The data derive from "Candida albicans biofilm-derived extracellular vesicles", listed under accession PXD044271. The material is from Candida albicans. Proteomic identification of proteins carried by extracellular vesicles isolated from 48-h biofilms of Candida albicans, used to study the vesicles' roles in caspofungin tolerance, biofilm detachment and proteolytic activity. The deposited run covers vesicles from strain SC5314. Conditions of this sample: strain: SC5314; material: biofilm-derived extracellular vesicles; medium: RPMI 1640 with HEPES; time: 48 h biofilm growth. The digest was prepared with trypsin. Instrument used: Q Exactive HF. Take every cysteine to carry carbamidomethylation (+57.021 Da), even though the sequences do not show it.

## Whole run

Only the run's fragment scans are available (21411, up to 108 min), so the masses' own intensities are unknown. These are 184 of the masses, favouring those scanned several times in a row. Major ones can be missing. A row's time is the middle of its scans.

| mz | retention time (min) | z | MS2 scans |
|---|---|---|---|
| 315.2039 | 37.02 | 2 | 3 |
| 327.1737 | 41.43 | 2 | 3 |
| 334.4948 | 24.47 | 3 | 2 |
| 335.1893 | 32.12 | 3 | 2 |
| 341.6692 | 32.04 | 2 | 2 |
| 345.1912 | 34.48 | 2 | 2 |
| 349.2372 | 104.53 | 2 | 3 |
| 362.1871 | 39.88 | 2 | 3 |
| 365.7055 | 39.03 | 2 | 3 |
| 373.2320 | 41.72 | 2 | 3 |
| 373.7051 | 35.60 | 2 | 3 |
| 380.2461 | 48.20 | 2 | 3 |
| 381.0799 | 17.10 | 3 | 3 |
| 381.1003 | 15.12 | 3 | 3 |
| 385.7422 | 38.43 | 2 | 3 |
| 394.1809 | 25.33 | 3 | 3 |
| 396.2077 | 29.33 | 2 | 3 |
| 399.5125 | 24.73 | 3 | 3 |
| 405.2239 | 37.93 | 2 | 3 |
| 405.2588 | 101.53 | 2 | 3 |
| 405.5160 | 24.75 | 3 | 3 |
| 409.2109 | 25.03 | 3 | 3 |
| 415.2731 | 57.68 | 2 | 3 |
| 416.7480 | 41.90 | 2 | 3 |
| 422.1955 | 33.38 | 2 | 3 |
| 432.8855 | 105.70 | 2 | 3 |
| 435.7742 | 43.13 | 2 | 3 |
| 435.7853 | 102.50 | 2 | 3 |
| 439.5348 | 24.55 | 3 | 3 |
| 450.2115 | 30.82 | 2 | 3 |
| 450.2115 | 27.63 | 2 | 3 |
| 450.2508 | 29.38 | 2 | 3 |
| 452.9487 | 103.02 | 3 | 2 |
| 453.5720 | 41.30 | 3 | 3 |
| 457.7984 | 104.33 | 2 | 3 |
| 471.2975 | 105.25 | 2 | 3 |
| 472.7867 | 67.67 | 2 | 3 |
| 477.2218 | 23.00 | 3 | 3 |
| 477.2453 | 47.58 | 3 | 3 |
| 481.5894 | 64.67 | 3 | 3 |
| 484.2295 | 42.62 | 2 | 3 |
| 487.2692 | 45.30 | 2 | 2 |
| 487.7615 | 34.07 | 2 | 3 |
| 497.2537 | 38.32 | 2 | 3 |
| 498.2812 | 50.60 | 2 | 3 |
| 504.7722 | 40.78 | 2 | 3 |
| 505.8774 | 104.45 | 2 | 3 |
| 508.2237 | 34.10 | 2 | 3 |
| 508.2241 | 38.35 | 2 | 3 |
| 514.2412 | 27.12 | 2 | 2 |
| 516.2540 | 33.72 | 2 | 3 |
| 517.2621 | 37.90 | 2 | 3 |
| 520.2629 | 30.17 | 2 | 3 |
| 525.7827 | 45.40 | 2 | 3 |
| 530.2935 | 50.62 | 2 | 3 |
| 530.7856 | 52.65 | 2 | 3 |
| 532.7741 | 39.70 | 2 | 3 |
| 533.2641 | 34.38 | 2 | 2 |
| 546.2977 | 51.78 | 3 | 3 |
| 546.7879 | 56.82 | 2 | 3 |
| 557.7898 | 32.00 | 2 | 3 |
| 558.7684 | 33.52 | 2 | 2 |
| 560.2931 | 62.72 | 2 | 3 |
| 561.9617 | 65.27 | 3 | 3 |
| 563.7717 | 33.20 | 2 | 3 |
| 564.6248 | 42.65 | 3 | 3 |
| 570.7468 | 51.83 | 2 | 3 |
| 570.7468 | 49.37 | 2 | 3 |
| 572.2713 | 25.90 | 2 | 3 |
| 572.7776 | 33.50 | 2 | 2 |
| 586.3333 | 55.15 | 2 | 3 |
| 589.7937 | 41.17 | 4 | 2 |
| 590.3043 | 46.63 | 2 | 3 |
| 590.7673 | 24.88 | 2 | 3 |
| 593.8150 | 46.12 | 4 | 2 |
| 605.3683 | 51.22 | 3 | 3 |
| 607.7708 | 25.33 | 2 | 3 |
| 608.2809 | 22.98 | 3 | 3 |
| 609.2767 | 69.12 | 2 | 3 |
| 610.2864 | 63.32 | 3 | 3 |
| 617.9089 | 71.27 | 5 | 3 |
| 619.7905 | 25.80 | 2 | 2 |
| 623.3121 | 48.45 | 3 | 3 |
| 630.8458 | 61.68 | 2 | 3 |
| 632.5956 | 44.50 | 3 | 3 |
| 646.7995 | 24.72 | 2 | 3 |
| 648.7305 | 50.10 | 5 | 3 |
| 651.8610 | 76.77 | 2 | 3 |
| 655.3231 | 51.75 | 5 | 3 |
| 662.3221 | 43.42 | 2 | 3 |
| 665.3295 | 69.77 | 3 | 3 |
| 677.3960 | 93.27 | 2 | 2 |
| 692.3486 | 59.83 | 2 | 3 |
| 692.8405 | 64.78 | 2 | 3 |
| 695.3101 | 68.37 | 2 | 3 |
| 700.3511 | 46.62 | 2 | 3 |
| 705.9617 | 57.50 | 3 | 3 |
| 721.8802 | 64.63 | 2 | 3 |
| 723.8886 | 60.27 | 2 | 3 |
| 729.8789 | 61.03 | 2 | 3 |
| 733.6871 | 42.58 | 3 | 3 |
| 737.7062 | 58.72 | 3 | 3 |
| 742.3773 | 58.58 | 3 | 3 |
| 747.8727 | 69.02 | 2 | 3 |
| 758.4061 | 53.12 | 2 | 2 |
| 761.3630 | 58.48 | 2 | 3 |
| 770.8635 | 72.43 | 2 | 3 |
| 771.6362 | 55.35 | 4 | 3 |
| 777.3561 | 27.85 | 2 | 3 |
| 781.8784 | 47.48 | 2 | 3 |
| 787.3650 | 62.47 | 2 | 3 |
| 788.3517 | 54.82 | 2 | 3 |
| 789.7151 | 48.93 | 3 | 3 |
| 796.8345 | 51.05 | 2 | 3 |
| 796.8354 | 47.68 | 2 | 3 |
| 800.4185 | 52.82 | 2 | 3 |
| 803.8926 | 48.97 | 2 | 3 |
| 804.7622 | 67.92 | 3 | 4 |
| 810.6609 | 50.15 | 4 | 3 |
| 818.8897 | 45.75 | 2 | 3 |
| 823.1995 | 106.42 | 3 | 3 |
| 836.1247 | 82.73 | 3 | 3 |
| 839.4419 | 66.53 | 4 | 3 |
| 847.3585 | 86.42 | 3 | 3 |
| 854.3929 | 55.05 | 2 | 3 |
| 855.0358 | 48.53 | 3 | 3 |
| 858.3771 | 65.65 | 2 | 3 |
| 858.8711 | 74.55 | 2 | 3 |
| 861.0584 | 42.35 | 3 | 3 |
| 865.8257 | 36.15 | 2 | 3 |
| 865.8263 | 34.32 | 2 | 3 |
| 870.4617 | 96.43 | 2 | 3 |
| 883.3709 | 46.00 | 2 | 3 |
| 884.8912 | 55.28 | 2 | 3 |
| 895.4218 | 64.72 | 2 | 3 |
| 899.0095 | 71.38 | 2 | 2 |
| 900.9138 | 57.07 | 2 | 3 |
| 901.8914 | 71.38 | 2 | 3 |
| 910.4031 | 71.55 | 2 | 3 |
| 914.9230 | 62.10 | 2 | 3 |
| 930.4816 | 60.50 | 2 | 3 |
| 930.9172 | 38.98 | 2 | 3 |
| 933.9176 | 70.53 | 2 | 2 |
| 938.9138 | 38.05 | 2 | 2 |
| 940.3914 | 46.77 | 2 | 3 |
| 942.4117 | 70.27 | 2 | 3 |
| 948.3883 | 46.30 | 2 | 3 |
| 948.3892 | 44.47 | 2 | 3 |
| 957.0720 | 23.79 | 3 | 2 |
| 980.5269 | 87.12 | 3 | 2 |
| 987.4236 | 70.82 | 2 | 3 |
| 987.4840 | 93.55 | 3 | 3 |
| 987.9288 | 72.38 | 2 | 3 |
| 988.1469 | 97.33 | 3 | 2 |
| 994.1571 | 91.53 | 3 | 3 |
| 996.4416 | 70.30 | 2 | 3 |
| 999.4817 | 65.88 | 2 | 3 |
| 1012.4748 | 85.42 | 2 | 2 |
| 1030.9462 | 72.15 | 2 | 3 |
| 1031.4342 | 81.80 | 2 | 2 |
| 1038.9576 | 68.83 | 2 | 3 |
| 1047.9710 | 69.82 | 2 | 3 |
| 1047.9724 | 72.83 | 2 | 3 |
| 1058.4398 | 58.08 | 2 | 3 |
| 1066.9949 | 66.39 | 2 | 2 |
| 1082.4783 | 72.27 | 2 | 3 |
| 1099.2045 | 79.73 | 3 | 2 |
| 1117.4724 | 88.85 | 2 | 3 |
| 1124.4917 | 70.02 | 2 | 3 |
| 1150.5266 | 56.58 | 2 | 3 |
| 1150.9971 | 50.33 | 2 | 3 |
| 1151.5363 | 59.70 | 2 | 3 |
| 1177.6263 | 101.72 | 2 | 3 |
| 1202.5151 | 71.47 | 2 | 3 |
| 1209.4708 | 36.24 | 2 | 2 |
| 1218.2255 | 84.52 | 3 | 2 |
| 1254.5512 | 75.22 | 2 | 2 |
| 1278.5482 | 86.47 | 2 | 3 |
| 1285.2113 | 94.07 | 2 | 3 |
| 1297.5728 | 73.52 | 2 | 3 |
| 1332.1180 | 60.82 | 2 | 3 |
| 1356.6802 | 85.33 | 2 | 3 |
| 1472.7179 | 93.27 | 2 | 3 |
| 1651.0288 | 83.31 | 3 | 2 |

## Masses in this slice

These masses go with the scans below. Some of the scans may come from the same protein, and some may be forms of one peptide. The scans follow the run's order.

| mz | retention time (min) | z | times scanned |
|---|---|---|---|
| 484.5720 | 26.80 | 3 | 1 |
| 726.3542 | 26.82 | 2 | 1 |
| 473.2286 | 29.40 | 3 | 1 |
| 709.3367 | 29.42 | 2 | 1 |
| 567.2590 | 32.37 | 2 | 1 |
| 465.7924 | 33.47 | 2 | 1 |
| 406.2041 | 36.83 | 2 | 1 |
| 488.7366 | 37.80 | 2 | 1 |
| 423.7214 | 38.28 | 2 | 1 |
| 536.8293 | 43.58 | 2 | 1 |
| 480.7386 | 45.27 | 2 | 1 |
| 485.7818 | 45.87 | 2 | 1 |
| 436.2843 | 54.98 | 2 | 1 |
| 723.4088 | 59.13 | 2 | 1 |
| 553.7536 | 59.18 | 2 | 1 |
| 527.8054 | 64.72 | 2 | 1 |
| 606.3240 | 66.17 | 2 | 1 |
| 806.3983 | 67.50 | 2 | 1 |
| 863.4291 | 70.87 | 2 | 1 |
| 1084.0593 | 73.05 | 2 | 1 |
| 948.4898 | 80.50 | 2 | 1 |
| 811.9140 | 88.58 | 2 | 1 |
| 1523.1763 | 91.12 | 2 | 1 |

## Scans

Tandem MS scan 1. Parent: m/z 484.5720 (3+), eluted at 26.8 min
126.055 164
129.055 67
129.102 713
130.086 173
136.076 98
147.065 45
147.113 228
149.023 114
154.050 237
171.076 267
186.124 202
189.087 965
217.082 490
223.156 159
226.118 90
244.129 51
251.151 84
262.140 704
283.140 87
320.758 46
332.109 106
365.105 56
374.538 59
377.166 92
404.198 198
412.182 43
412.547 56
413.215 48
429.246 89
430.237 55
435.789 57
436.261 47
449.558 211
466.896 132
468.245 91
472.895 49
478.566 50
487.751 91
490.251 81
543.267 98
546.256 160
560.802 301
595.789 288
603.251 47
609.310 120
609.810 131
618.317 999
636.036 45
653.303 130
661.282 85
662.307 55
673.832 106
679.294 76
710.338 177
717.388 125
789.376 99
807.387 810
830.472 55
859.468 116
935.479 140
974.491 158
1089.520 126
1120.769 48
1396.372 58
Candidates, best first:
- SEDGKKPGYLDDK 99%
From: Glucose-6-phosphate 1-dehydrogenase (ZWF1, A0A1D8PEG2)
Peak assignments: 147.11 is y1; 262.14 is y2; 377.17 is y3; 189.09 is y3^2; 490.25 is y4; 710.34 is y6; 807.39 is y7; 404.20 is y7^2; 935.48 is y8; 468.25 is y8^2; 560.80 is y10^2; 618.32 is y11^2; 412.55 is y11^3; 217.08 is b2; 332.11 is b3; 595.79 is b11^2; 129.10 is y1-18; 130.09 is y1-17; 244.13 is y2-18; 789.38 is y7-18; 609.31 is y11-18^2; 673.83 is y12-18^2; 478.57 is parent-18^3; 186.12 is int GK; 429.25 is int DGKK; 546.26 is int PGYLD; 661.28 is int PGYLDD; 136.08 is imm Y; 609.81 is y11-18^2 iso1

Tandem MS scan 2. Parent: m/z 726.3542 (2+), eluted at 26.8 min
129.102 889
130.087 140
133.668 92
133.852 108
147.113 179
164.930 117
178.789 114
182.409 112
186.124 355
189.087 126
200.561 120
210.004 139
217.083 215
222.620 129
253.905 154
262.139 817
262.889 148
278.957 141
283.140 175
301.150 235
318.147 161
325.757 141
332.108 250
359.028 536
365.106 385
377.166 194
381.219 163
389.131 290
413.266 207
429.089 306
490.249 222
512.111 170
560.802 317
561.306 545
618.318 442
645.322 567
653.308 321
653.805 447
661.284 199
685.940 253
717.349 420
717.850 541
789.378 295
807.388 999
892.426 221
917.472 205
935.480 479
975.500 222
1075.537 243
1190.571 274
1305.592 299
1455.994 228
Same neutral mass as scan 1, at another charge and at about the same time. The peaks in common include scan 1's y1, y2, y3, y4, y7, y8, y10^2 and y11^2.
Candidates, best first:
- SEDGKKPGYLDDK 99%
From: Glucose-6-phosphate 1-dehydrogenase (ZWF1, A0A1D8PEG2)
Peak assignments: 147.11 is y1; 262.14 is y2; 377.17 is y3; 490.25 is y4; 653.31 is y5; 807.39 is y7; 935.48 is y8; 560.80 is y10^2; 618.32 is y11^2; 217.08 is b2; 332.11 is b3; 389.13 is b4; 645.32 is b6; 1075.54 is b10; 1190.57 is b11; 1305.59 is b12; 129.10 is y1-18; 130.09 is y1-17; 789.38 is y7-18; 917.47 is y8-18; 189.09 is a2; 717.35 is parent-18^2; 717.85 is parent-17^2; 186.12 is int GK; 301.15 is int DGK; 318.15 is int PGY; 661.28 is int PGYLDD

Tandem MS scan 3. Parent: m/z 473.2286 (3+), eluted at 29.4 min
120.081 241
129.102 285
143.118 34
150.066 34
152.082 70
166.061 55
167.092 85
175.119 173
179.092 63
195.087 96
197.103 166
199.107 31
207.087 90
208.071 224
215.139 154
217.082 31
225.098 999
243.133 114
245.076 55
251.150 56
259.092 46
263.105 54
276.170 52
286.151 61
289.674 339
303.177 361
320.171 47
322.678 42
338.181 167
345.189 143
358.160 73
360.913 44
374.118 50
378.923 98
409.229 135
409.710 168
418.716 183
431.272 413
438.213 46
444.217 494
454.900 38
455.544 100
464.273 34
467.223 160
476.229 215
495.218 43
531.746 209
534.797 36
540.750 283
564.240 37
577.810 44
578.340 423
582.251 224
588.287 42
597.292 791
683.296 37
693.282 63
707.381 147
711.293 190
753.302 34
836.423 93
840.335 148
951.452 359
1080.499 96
Candidates, best first:
- SHLEDEEFKQR 99%
From: Glucose-6-phosphate 1-dehydrogenase (ZWF1, A0A1D8PEG2)
Peak assignments: 175.12 is y1; 303.18 is y2; 431.27 is y3; 578.34 is y4; 289.67 is y4^2; 707.38 is y5; 836.42 is y6; 418.72 is y6^2; 951.45 is y7; 476.23 is y7^2; 1080.50 is y8; 540.75 is y8^2; 597.29 is y9^2; 444.22 is y10^3; 225.10 is b2; 338.18 is b3; 467.22 is b4; 582.25 is b5; 711.29 is b6; 840.34 is b7; 286.15 is y2-17; 345.19 is y5-18^2; 409.71 is y6-18^2; 531.75 is y8-18^2; 588.29 is y9-18^2; 207.09 is b2-18; 320.17 is b3-18; 564.24 is b5-18; 693.28 is b6-18; 197.10 is a2; 683.30 is a6; 215.14 is int LE-28; 217.08 is int ED-28; 243.13 is int LE; 245.08 is int ED; 251.15 is int HL; 259.09 is int EE; 276.17 is int FK; 358.16 is int LED; 374.12 is int EDE; 495.22 is int HLED; 120.08 is imm F

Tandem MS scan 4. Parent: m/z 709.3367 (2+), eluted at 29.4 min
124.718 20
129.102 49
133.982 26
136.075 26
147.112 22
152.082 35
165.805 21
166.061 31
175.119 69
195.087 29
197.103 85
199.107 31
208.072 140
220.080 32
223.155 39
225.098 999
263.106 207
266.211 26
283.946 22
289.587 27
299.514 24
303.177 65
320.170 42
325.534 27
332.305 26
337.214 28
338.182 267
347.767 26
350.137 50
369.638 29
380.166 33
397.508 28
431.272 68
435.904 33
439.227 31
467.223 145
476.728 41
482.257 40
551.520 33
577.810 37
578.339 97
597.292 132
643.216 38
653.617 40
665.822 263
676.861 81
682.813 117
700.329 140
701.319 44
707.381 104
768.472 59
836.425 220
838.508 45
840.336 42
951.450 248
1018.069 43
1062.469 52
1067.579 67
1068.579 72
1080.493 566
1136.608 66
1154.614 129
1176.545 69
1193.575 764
Same neutral mass as scan 3, in a different charge state and at about the same time. The peaks in common include scan 3's y2, y3, y4, y5, y6, y7, y8 and y9^2.
Candidates, best first:
- SHLEDEEFKQR 99%
From: Glucose-6-phosphate 1-dehydrogenase (ZWF1, A0A1D8PEG2)
Peak assignments: 175.12 is y1; 303.18 is y2; 431.27 is y3; 578.34 is y4; 707.38 is y5; 836.43 is y6; 951.45 is y7; 1080.49 is y8; 1193.58 is y9; 597.29 is y9^2; 665.82 is y10^2; 225.10 is b2; 338.18 is b3; 467.22 is b4; 840.34 is b7; 1176.55 is y9-17; 320.17 is b3-18; 197.10 is a2; 439.23 is a4; 700.33 is parent-18^2

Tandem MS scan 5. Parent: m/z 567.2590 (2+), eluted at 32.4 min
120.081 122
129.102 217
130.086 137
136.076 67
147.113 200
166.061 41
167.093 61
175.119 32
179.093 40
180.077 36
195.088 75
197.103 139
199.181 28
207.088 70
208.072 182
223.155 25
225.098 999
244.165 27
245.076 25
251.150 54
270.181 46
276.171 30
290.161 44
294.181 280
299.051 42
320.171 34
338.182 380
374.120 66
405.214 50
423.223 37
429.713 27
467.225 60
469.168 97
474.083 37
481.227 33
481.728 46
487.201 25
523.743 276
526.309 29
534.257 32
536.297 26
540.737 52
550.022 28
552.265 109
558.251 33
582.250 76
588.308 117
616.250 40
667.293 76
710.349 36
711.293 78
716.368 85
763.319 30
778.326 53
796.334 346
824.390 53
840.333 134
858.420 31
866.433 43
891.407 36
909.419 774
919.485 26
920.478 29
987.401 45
Relative to scan 4, this peptide measures about 284.16 Da lighter. The peaks in common include scan 4's b2, b3, b4 and b7. Moved by the same mass: scan 4's y3 to 147.11 (y1 here), y4 to 294.18 (y2 here), y5 to 423.22 (y3 here), y6 to 552.27 (y4 here), y7 to 667.29 (y5 here).
Candidates, best first:
- SHLEDEEFK 99%
From: Glucose-6-phosphate 1-dehydrogenase (ZWF1, A0A1D8PEG2)
Peak assignments: 147.11 is y1; 294.18 is y2; 423.22 is y3; 552.27 is y4; 667.29 is y5; 796.33 is y6; 909.42 is y7; 523.74 is y8^2; 225.10 is b2; 338.18 is b3; 467.23 is b4; 582.25 is b5; 711.29 is b6; 840.33 is b7; 987.40 is b8; 129.10 is y1-18; 130.09 is y1-17; 276.17 is y2-18; 405.21 is y3-18; 534.26 is y4-18; 778.33 is y6-18; 891.41 is y7-18; 207.09 is b2-18; 320.17 is b3-18; 197.10 is a2; 558.25 is parent-18^2; 223.16 is int HL-28; 245.08 is int ED; 251.15 is int HL; 374.12 is int EDE; 487.20 is int LEDE; 120.08 is imm F

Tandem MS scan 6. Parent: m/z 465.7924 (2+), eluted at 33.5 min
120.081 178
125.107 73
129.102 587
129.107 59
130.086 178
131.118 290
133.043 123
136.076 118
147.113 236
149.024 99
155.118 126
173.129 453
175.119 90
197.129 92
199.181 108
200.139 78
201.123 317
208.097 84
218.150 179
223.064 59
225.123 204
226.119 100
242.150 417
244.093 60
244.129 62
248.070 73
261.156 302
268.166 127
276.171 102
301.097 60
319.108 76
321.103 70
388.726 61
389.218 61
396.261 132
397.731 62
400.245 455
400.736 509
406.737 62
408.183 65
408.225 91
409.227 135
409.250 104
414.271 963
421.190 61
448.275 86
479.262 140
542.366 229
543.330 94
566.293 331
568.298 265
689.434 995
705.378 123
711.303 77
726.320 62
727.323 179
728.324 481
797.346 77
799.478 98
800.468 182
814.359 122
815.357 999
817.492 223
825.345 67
Candidates, best first:
- IQFKPVAK 99%
From: Glucose-6-phosphate 1-dehydrogenase (ZWF1, A0A1D8PEG2)
Peak assignments: 147.11 is y1; 218.15 is y2; 414.27 is y4; 542.37 is y5; 689.43 is y6; 817.49 is y7; 409.25 is y7^2; 242.15 is b2; 389.22 is b3; 129.10 is y1-18; 130.09 is y1-17; 200.14 is y2-18; 201.12 is y2-17; 396.26 is y4-18; 800.47 is y7-17; 400.74 is y7-17^2; 225.12 is b2-17; 268.17 is int PVA; 120.08 is imm F

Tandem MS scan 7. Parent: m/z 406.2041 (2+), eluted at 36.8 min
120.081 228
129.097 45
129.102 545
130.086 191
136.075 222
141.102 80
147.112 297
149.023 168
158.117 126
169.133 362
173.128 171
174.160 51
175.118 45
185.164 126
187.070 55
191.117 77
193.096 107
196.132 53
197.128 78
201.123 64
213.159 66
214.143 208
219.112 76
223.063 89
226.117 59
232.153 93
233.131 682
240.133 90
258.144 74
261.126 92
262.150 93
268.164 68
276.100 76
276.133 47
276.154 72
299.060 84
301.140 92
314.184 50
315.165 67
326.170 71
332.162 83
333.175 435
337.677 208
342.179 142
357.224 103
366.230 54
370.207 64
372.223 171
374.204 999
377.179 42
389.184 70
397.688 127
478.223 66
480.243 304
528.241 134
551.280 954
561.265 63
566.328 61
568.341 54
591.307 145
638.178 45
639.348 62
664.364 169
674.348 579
Candidates, best first:
- M(+15.99)IAFGEK 99%
From: Polarized growth protein RAX2 (RAX2, A0A1D8PFE5)
Peak assignments: 147.11 is y1; 276.15 is y2; 333.18 is y3; 480.24 is y4; 551.28 is y5; 664.36 is y6; 261.13 is b2; 332.16 is b3; 129.10 is y1-18; 130.09 is y1-17; 258.14 is y2-18; 315.17 is y3-18; 197.13 is b2-64; 268.16 is b3-64; 233.13 is a2; 374.20 is parent-64^2; 397.69 is parent-17^2; 276.13 is int AFG; 120.08 is imm F

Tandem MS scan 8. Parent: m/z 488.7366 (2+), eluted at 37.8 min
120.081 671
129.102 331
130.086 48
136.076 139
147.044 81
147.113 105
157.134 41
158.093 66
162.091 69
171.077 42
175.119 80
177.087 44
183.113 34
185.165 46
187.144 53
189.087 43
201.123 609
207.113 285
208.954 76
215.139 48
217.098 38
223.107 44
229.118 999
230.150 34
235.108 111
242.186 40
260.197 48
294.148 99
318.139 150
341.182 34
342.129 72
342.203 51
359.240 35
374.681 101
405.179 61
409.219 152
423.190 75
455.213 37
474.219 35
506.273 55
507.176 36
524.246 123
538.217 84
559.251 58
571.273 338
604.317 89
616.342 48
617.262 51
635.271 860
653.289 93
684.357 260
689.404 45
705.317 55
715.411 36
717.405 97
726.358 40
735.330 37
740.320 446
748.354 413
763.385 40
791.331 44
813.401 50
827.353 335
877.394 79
Candidates, best first:
- VELPDEM(+15.99)K 99%
From: Polarized growth protein RAX2 (RAX2, A0A1D8PFE5)
Peak assignments: 147.11 is y1; 294.15 is y2; 423.19 is y3; 538.22 is y4; 635.27 is y5; 318.14 is y5^2; 748.35 is y6; 374.68 is y6^2; 877.39 is y7; 229.12 is b2; 342.20 is b3; 129.10 is y1-18; 130.09 is y1-17; 230.15 is y2-64; 405.18 is y3-18; 474.22 is y4-64; 571.27 is y5-64; 617.26 is y5-18; 684.36 is y6-64; 813.40 is y7-64; 201.12 is a2; 342.13 is int PDE; 455.21 is int ELPD

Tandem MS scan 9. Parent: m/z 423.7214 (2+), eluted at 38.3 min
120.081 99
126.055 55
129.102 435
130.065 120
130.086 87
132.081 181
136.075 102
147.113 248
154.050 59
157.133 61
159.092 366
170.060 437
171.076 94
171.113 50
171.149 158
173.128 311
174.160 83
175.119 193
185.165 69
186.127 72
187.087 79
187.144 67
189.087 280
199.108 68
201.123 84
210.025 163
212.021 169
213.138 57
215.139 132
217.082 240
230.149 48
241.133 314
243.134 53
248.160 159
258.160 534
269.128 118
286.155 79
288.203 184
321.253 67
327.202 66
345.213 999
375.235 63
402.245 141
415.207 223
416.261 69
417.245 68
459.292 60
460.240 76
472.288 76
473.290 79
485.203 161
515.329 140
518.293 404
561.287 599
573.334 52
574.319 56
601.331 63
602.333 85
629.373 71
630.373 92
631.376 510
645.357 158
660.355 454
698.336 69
Candidates, best first:
- WVTDPTK 99%
From: Polarized growth protein RAX2 (RAX2, A0A1D8PFE5)
Peak assignments: 147.11 is y1; 248.16 is y2; 345.21 is y3; 460.24 is y4; 561.29 is y5; 660.36 is y6; 286.16 is b2; 129.10 is y1-18; 130.09 is y1-17; 230.15 is y2-18; 327.20 is y3-18; 258.16 is a2; 415.21 is parent-17^2; 159.09 is imm W

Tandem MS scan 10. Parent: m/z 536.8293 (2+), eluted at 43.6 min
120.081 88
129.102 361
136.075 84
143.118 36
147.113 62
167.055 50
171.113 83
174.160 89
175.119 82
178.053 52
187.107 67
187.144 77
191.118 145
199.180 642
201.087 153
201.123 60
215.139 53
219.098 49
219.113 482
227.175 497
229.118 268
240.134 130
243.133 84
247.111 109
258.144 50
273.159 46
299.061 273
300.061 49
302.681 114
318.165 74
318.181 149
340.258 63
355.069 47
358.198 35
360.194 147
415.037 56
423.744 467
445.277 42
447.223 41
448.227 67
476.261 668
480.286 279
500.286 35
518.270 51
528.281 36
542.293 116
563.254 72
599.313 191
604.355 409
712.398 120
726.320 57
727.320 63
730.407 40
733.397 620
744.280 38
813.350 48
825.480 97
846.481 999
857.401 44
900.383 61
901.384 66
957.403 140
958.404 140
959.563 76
Candidates, best first:
- IIIEKPFGR 99%
From: Glucose-6-phosphate 1-dehydrogenase (ZWF1, A0A1D8PEG2)
Peak assignments: 175.12 is y1; 476.26 is y4; 604.36 is y5; 302.68 is y5^2; 733.40 is y6; 846.48 is y7; 423.74 is y7^2; 959.56 is y8; 480.29 is y8^2; 227.18 is b2; 340.26 is b3; 358.20 is y6-18^2; 199.18 is a2; 215.14 is int IE-28; 240.13 is int EK-18; 243.13 is int IE; 258.14 is int EK; 120.08 is imm F

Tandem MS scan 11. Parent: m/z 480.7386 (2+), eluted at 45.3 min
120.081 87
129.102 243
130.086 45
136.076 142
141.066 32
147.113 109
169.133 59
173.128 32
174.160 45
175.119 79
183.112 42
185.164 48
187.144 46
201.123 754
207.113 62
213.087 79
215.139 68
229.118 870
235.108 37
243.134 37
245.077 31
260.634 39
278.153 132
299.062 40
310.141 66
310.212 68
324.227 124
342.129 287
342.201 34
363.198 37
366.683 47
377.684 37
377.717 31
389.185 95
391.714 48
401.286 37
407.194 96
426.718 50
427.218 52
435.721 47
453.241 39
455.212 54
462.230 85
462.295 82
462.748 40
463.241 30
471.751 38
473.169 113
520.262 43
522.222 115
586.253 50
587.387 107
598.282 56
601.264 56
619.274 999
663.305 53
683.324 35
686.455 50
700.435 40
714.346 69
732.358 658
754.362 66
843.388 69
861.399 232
Against scan 8, the neutral mass is about 16.00 Da lighter. Shared peaks include that scan's b2, b3 and y1. Shifted by that mass, divided by the ion's charge: scan 8's y2 to 278.15, y3 to 407.19, y4 to 522.22, y5 to 619.27, y5^2 to 310.14.
Candidates, best first:
- VELPDEMK 99%
From: Polarized growth protein RAX2 (RAX2, A0A1D8PFE5)
Peak assignments: 147.11 is y1; 278.15 is y2; 407.19 is y3; 522.22 is y4; 619.27 is y5; 310.14 is y5^2; 732.36 is y6; 366.68 is y6^2; 861.40 is y7; 229.12 is b2; 342.20 is b3; 683.32 is b6; 129.10 is y1-18; 130.09 is y1-17; 389.19 is y3-18; 601.26 is y5-18; 714.35 is y6-18; 843.39 is y7-18; 201.12 is a2; 213.09 is int PD; 215.14 is int EL-28; 243.13 is int EL; 245.08 is int DE; 342.13 is int PDE; 455.21 is int ELPD; 473.17 is int PDEM

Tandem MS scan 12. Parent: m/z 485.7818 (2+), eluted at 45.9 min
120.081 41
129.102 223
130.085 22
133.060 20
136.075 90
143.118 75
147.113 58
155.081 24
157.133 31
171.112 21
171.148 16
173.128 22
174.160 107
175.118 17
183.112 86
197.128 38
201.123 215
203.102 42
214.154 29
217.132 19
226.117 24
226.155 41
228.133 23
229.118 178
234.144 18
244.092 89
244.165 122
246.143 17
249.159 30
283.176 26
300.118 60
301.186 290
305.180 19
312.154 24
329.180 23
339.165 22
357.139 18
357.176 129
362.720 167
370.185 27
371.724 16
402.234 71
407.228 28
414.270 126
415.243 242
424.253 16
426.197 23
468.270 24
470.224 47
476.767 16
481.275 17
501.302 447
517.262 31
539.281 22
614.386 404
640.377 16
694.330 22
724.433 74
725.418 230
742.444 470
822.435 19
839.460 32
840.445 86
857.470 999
Candidates, best first:
- IDQISLGPK 99%
From: Polarized growth protein RAX2 (RAX2, A0A1D8PFE5)
Peak assignments: 147.11 is y1; 244.17 is y2; 301.19 is y3; 414.27 is y4; 501.30 is y5; 614.39 is y6; 742.44 is y7; 371.72 is y7^2; 857.47 is y8; 229.12 is b2; 357.18 is b3; 129.10 is y1-18; 130.09 is y1-17; 226.16 is y2-18; 283.18 is y3-18; 724.43 is y7-18; 725.42 is y7-17; 362.72 is y7-18^2; 839.46 is y8-18; 840.45 is y8-17; 339.17 is b3-18; 539.28 is b5-18; 201.12 is a2; 329.18 is a3; 143.12 is int LG-28; 155.08 is int GP; 171.11 is int LG; 244.09 is int DQ

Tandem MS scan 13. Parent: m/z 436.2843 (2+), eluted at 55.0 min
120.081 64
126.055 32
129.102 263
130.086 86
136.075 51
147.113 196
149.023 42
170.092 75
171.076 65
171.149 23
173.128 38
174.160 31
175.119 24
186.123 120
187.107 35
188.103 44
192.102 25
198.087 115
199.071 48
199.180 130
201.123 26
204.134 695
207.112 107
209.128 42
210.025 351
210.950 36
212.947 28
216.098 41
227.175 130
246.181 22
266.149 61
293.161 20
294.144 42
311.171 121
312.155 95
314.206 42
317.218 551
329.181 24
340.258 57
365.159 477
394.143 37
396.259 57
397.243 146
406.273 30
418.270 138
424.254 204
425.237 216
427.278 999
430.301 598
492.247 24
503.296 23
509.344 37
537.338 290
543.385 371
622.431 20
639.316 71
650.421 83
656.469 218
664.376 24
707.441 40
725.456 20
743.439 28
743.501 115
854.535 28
Candidates, best first:
- QSLLLLGK 99%
From: Polarized growth protein RAX2 (RAX2, A0A1D8PFE5)
Peak assignments: 147.11 is y1; 204.13 is y2; 317.22 is y3; 430.30 is y4; 543.39 is y5; 656.47 is y6; 743.50 is y7; 216.10 is b2; 329.18 is b3; 725.46 is b7; 129.10 is y1-18; 130.09 is y1-17; 186.12 is y2-18; 187.11 is y2-17; 198.09 is b2-18; 199.07 is b2-17; 311.17 is b3-18; 312.16 is b3-17; 424.25 is b4-18; 425.24 is b4-17; 537.34 is b5-18; 650.42 is b6-18; 707.44 is b7-18; 188.10 is a2; 427.28 is parent-18^2; 173.13 is int SL-28; 199.18 is int LL-28; 201.12 is int SL; 227.18 is int LL; 314.21 is int SLL; 340.26 is int LLL

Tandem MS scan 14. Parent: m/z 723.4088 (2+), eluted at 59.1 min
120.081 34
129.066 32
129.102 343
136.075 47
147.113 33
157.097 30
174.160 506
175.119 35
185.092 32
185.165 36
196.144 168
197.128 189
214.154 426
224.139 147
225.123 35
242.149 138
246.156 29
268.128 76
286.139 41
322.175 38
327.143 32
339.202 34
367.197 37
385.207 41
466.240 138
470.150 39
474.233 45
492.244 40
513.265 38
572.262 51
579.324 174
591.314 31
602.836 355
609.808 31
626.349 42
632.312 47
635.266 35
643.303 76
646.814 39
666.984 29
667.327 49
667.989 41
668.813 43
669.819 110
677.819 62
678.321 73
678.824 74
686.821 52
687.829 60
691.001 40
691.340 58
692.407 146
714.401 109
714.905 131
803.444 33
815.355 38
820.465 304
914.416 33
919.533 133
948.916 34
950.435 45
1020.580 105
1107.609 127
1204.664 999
Candidates, best first:
- QLPSTVQIIGYAR 99%
From: Glucose-6-phosphate 1-dehydrogenase (ZWF1, A0A1D8PEG2)
Peak assignments: 175.12 is y1; 246.16 is y2; 466.24 is y4; 579.32 is y5; 692.41 is y6; 820.47 is y7; 919.53 is y8; 1020.58 is y9; 1107.61 is y10; 1204.66 is y11; 602.84 is y11^2; 242.15 is b2; 339.20 is b3; 626.35 is b6; 803.44 is y7-17; 224.14 is b2-18; 225.12 is b2-17; 322.18 is b3-17; 214.15 is a2; 714.40 is parent-18^2; 157.10 is int PS-28; 185.09 is int PS; 268.13 is int PST-18; 286.14 is int PST; 385.21 is int PSTV; 513.27 is int PSTVQ; 136.08 is imm Y; 714.91 is parent-18^2 iso1

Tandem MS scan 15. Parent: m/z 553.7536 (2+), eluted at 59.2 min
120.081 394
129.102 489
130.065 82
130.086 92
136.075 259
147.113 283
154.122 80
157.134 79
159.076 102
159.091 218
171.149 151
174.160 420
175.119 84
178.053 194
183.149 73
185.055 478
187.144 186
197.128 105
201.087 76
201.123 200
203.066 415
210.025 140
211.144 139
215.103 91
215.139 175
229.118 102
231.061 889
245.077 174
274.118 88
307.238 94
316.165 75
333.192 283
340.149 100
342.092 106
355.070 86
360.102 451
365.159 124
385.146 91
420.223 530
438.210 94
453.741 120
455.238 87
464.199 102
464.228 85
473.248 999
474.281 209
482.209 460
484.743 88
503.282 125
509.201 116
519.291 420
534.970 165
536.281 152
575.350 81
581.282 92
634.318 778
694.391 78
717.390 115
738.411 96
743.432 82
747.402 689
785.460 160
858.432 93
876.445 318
Candidates, best first:
- DDELDVSWK 99%
From: Glucose-6-phosphate 1-dehydrogenase (ZWF1, A0A1D8PEG2)
Peak assignments: 147.11 is y1; 333.19 is y2; 420.22 is y3; 519.29 is y4; 634.32 is y5; 747.40 is y6; 876.45 is y7; 231.06 is b2; 360.10 is b3; 129.10 is y1-18; 130.09 is y1-17; 316.17 is y2-17; 858.43 is y7-18; 342.09 is b3-18; 203.07 is a2; 201.12 is int LD-28; 215.10 is int DV; 229.12 is int LD; 245.08 is int DE; 274.12 is int SW; 159.09 is imm W

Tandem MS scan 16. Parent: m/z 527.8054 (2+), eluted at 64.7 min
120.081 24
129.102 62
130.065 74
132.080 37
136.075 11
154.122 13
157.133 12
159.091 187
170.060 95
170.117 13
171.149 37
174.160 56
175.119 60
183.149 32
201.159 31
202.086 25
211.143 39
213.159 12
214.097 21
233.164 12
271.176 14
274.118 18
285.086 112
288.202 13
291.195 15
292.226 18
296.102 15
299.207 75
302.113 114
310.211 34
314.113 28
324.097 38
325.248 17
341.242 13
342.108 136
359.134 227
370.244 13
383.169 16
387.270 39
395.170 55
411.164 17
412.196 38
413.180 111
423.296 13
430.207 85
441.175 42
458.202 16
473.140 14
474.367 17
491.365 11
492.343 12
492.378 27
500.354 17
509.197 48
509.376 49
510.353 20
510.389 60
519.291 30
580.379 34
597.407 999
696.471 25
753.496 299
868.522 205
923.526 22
Candidates, best first:
- WDGVPIVLR 99%
From: Glucose-6-phosphate 1-dehydrogenase (ZWF1, A0A1D8PEG2)
Peak assignments: 175.12 is y1; 288.20 is y2; 387.27 is y3; 500.35 is y4; 597.41 is y5; 299.21 is y5^2; 696.47 is y6; 753.50 is y7; 868.52 is y8; 302.11 is b2; 359.13 is b3; 458.20 is b4; 271.18 is y2-17; 370.24 is y3-17; 580.38 is y5-17; 274.12 is a2; 430.21 is a4; 519.29 is parent-17^2; 183.15 is int PI-28; 211.14 is int PI; 213.16 is int IV; 310.21 is int VPI; 423.30 is int PIVL; 159.09 is imm W

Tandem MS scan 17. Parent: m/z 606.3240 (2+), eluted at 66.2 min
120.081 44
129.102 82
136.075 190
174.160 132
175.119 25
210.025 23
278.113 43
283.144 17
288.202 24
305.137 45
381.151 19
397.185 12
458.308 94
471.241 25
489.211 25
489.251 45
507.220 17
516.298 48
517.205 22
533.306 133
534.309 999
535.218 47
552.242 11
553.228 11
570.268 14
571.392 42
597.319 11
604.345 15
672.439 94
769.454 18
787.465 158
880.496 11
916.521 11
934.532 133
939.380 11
Candidates, best first:
- GGYFDTIGIIR 99%
From: Glucose-6-phosphate 1-dehydrogenase (ZWF1, A0A1D8PEG2)
Peak assignments: 175.12 is y1; 288.20 is y2; 458.31 is y4; 571.39 is y5; 672.44 is y6; 787.47 is y7; 934.53 is y8; 278.11 is b3; 769.45 is y7-18; 916.52 is y8-18; 597.32 is parent-18^2; 120.08 is imm F; 136.08 is imm Y

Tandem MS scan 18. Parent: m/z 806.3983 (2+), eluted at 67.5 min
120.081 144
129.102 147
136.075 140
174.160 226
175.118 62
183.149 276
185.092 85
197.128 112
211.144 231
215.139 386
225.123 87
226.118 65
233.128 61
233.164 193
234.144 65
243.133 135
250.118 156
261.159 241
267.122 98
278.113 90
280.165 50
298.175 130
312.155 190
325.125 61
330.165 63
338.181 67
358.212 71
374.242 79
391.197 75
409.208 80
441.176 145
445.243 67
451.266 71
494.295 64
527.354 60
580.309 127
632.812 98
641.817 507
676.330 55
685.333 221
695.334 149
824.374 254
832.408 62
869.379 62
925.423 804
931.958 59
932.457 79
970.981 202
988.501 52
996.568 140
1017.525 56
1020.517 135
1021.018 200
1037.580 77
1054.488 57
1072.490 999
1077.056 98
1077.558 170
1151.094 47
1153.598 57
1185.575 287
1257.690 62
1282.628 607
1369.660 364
Candidates, best first:
- EISPLFTEDEIYR 99%
From: Glucose-6-phosphate 1-dehydrogenase (ZWF1, A0A1D8PEG2)
Peak assignments: 175.12 is y1; 338.18 is y2; 451.27 is y3; 580.31 is y4; 695.33 is y5; 824.37 is y6; 925.42 is y7; 1072.49 is y8; 1185.58 is y9; 1282.63 is y10; 641.82 is y10^2; 1369.66 is y11; 685.33 is y11^2; 243.13 is b2; 330.17 is b3; 1054.49 is y8-18; 632.81 is y10-18^2; 676.33 is y11-18^2; 225.12 is b2-18; 312.16 is b3-18; 409.21 is b4-18; 215.14 is a2; 183.15 is int PL-28; 185.09 is int SP; 211.14 is int PL; 233.16 is int LF-28; 261.16 is int LF; 280.17 is int ISP-18; 298.18 is int ISP; 358.21 is int PLF; 445.24 is int SPLF; 120.08 is imm F; 136.08 is imm Y

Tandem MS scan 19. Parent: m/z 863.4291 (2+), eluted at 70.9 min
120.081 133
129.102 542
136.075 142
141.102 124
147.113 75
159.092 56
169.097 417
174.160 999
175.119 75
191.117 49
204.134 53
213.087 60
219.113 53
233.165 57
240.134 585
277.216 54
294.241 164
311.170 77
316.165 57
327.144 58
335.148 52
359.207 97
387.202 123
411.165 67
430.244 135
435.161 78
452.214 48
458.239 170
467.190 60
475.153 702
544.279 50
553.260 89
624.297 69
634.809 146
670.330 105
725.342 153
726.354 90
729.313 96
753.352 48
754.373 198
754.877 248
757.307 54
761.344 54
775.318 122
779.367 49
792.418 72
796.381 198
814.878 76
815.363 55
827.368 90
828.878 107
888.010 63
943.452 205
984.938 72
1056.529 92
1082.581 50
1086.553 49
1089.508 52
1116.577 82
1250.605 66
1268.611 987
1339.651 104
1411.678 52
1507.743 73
Candidates, best first:
- FAPAAPDIFATASFDGK 99%
From: Protein transport protein SEC31 (PGA63, Q5AAU3)
Peak assignments: 147.11 is y1; 204.13 is y2; 553.26 is y5; 624.30 is y6; 725.34 is y7; 796.38 is y8; 943.45 is y9; 1056.53 is y10; 1268.61 is y12; 634.81 is y12^2; 1339.65 is y13; 1507.74 is y15; 754.37 is y15^2; 219.11 is b2; 316.17 is b3; 387.20 is b4; 458.24 is b5; 129.10 is y1-18; 1250.61 is y12-18; 191.12 is a2; 359.21 is a4; 430.24 is a5; 240.13 is int APA; 311.17 is int APAA; 452.21 is int PAAPD; 544.28 is int PDIFA; 120.08 is imm F; 754.88 is y15^2 iso1

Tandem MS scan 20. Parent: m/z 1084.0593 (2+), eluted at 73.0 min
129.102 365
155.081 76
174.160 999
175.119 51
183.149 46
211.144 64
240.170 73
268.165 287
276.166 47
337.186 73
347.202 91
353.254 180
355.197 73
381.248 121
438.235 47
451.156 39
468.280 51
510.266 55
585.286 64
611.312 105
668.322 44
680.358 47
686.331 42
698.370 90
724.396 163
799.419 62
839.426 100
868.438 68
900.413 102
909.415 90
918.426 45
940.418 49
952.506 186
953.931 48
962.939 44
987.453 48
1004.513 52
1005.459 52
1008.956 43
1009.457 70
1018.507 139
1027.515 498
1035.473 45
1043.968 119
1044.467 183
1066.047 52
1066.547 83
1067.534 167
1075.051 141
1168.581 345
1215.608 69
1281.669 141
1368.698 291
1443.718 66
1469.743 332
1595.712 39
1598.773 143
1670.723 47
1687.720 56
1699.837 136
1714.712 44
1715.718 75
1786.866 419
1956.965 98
Candidates, best first:
- IPGISTETSLTDLDLTYATR 99%
From: Glucose-6-phosphate 1-dehydrogenase (ZWF1, A0A1D8PEG2)
Peak assignments: 175.12 is y1; 276.17 is y2; 347.20 is y3; 510.27 is y4; 611.31 is y5; 724.40 is y6; 839.43 is y7; 952.51 is y8; 1067.53 is y9; 1168.58 is y10; 1281.67 is y11; 1368.70 is y12; 1469.74 is y13; 1598.77 is y14; 1699.84 is y15; 1786.87 is y16; 1956.97 is y18; 1027.52 is y19^2; 211.14 is b2; 268.17 is b3; 381.25 is b4; 468.28 is b5; 698.37 is b7; 799.42 is b8; 1215.61 is b12; 1443.72 is b14; 1018.51 is y19-18^2; 680.36 is b7-18; 868.44 is b9-18; 183.15 is a2; 240.17 is a3; 353.25 is a4; 1075.05 is parent-18^2; 155.08 is int PG; 355.20 is int PGIS; 585.29 is int PGISTE

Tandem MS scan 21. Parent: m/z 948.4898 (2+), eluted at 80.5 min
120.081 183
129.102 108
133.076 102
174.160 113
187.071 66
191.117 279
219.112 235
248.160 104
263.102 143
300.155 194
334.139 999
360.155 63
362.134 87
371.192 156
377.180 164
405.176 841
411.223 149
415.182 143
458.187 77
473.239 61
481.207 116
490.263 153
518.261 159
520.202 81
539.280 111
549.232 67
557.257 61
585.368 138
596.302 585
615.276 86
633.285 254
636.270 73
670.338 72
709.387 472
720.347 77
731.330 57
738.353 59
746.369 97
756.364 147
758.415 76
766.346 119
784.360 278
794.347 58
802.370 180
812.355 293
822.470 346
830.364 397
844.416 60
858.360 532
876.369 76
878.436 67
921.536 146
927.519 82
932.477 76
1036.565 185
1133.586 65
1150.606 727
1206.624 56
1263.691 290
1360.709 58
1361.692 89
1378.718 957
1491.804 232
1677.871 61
Candidates, best first:
- AFDAIDINDVILGQYTK 99%
From: Glucose-6-phosphate 1-dehydrogenase (ZWF1, A0A1D8PEG2)
Peak assignments: 248.16 is y2; 411.22 is y3; 539.28 is y4; 596.30 is y5; 709.39 is y6; 822.47 is y7; 921.54 is y8; 1036.57 is y9; 1150.61 is y10; 1263.69 is y11; 1378.72 is y12; 1491.80 is y13; 1677.87 is y15; 219.11 is b2; 334.14 is b3; 405.18 is b4; 518.26 is b5; 633.29 is b6; 746.37 is b7; 129.10 is y1-18; 1133.59 is y10-17; 1360.71 is y12-18; 1361.69 is y12-17; 615.28 is b6-18; 191.12 is a2; 377.18 is a4; 490.26 is a5; 187.07 is int DA; 263.10 is int FD; 300.16 is int DAI; 415.18 is int DAID; 458.19 is int DIND; 120.08 is imm F

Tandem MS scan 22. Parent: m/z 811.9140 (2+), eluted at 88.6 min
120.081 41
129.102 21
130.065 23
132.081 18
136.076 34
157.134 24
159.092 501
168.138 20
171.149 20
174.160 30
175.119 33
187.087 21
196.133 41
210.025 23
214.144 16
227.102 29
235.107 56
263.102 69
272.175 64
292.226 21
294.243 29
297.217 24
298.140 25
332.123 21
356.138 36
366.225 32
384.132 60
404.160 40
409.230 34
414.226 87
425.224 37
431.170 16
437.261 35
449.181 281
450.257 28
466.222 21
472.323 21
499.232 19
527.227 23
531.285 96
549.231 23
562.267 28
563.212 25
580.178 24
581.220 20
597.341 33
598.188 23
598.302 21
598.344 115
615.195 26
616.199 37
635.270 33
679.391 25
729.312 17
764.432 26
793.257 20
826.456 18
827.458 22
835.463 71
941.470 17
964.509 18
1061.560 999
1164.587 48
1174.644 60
Candidates, best first:
- DFWIPEAYEALIR 99%
From: Glucose-6-phosphate 1-dehydrogenase (ZWF1, A0A1D8PEG2)
Peak assignments: 175.12 is y1; 472.32 is y4; 764.43 is y6; 835.46 is y7; 964.51 is y8; 1061.56 is y9; 531.29 is y9^2; 1174.64 is y10; 263.10 is b2; 449.18 is b3; 562.27 is b4; 409.23 is y7-18^2; 431.17 is b3-18; 235.11 is a2; 227.10 is int PE; 298.14 is int PEA; 120.08 is imm F; 136.08 is imm Y; 159.09 is imm W

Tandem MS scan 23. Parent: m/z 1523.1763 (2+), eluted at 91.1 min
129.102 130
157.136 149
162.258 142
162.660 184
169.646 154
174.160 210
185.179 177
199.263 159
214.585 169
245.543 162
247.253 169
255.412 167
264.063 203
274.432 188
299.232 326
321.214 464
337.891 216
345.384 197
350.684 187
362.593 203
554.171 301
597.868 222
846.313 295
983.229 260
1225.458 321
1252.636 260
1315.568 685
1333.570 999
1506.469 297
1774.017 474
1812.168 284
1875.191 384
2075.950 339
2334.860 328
Candidates, best first: no peptide assigned

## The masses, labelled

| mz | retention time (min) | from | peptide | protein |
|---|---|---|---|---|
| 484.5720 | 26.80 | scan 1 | SEDGKKPGYLDDK | ZWF1 |
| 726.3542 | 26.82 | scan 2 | SEDGKKPGYLDDK | ZWF1 |
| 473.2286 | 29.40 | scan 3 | SHLEDEEFKQR | ZWF1 |
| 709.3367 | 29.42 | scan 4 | SHLEDEEFKQR | ZWF1 |
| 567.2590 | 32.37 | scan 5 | SHLEDEEFK | ZWF1 |
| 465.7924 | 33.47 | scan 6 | IQFKPVAK | ZWF1 |
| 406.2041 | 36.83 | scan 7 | M(+15.99)IAFGEK | RAX2 |
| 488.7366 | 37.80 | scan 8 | VELPDEM(+15.99)K | RAX2 |
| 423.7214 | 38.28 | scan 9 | WVTDPTK | RAX2 |
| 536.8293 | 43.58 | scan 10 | IIIEKPFGR | ZWF1 |
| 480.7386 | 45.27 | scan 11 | VELPDEMK | RAX2 |
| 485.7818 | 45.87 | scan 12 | IDQISLGPK | RAX2 |
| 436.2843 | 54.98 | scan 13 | QSLLLLGK | RAX2 |
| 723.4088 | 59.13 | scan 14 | QLPSTVQIIGYAR | ZWF1 |
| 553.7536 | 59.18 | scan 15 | DDELDVSWK | ZWF1 |
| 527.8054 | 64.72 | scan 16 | WDGVPIVLR | ZWF1 |
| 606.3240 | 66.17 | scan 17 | GGYFDTIGIIR | ZWF1 |
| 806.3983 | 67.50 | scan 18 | EISPLFTEDEIYR | ZWF1 |
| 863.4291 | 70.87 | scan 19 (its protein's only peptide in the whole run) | FAPAAPDIFATASFDGK | PGA63 (rests on one peptide) |
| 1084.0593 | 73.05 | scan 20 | IPGISTETSLTDLDLTYATR | ZWF1 |
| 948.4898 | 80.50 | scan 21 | AFDAIDINDVILGQYTK | ZWF1 |
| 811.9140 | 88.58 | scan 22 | DFWIPEAYEALIR | ZWF1 |
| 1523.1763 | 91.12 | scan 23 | unknown | - |

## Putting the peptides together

- Scans 1, 2, 3, 4, 5, 6, 10, 14, 15, 16, 17, 18, 20, 21 and 22: 13 peptides of Glucose-6-phosphate 1-dehydrogenase (ZWF1, A0A1D8PEG2). These scans cover residues 38-61, 153-161, 172-184, 233-243, 280-309, 332-340, 354-361, 390-409, 413-425 and 438-446 of its 507 residues.
- Scans 7, 8, 9, 11, 12 and 13: 5 peptides of Polarized growth protein RAX2 (RAX2, A0A1D8PFE5). These scans cover residues 322-329, 718-726, 733-740, 890-896 and 1186-1192 of its 1393 residues.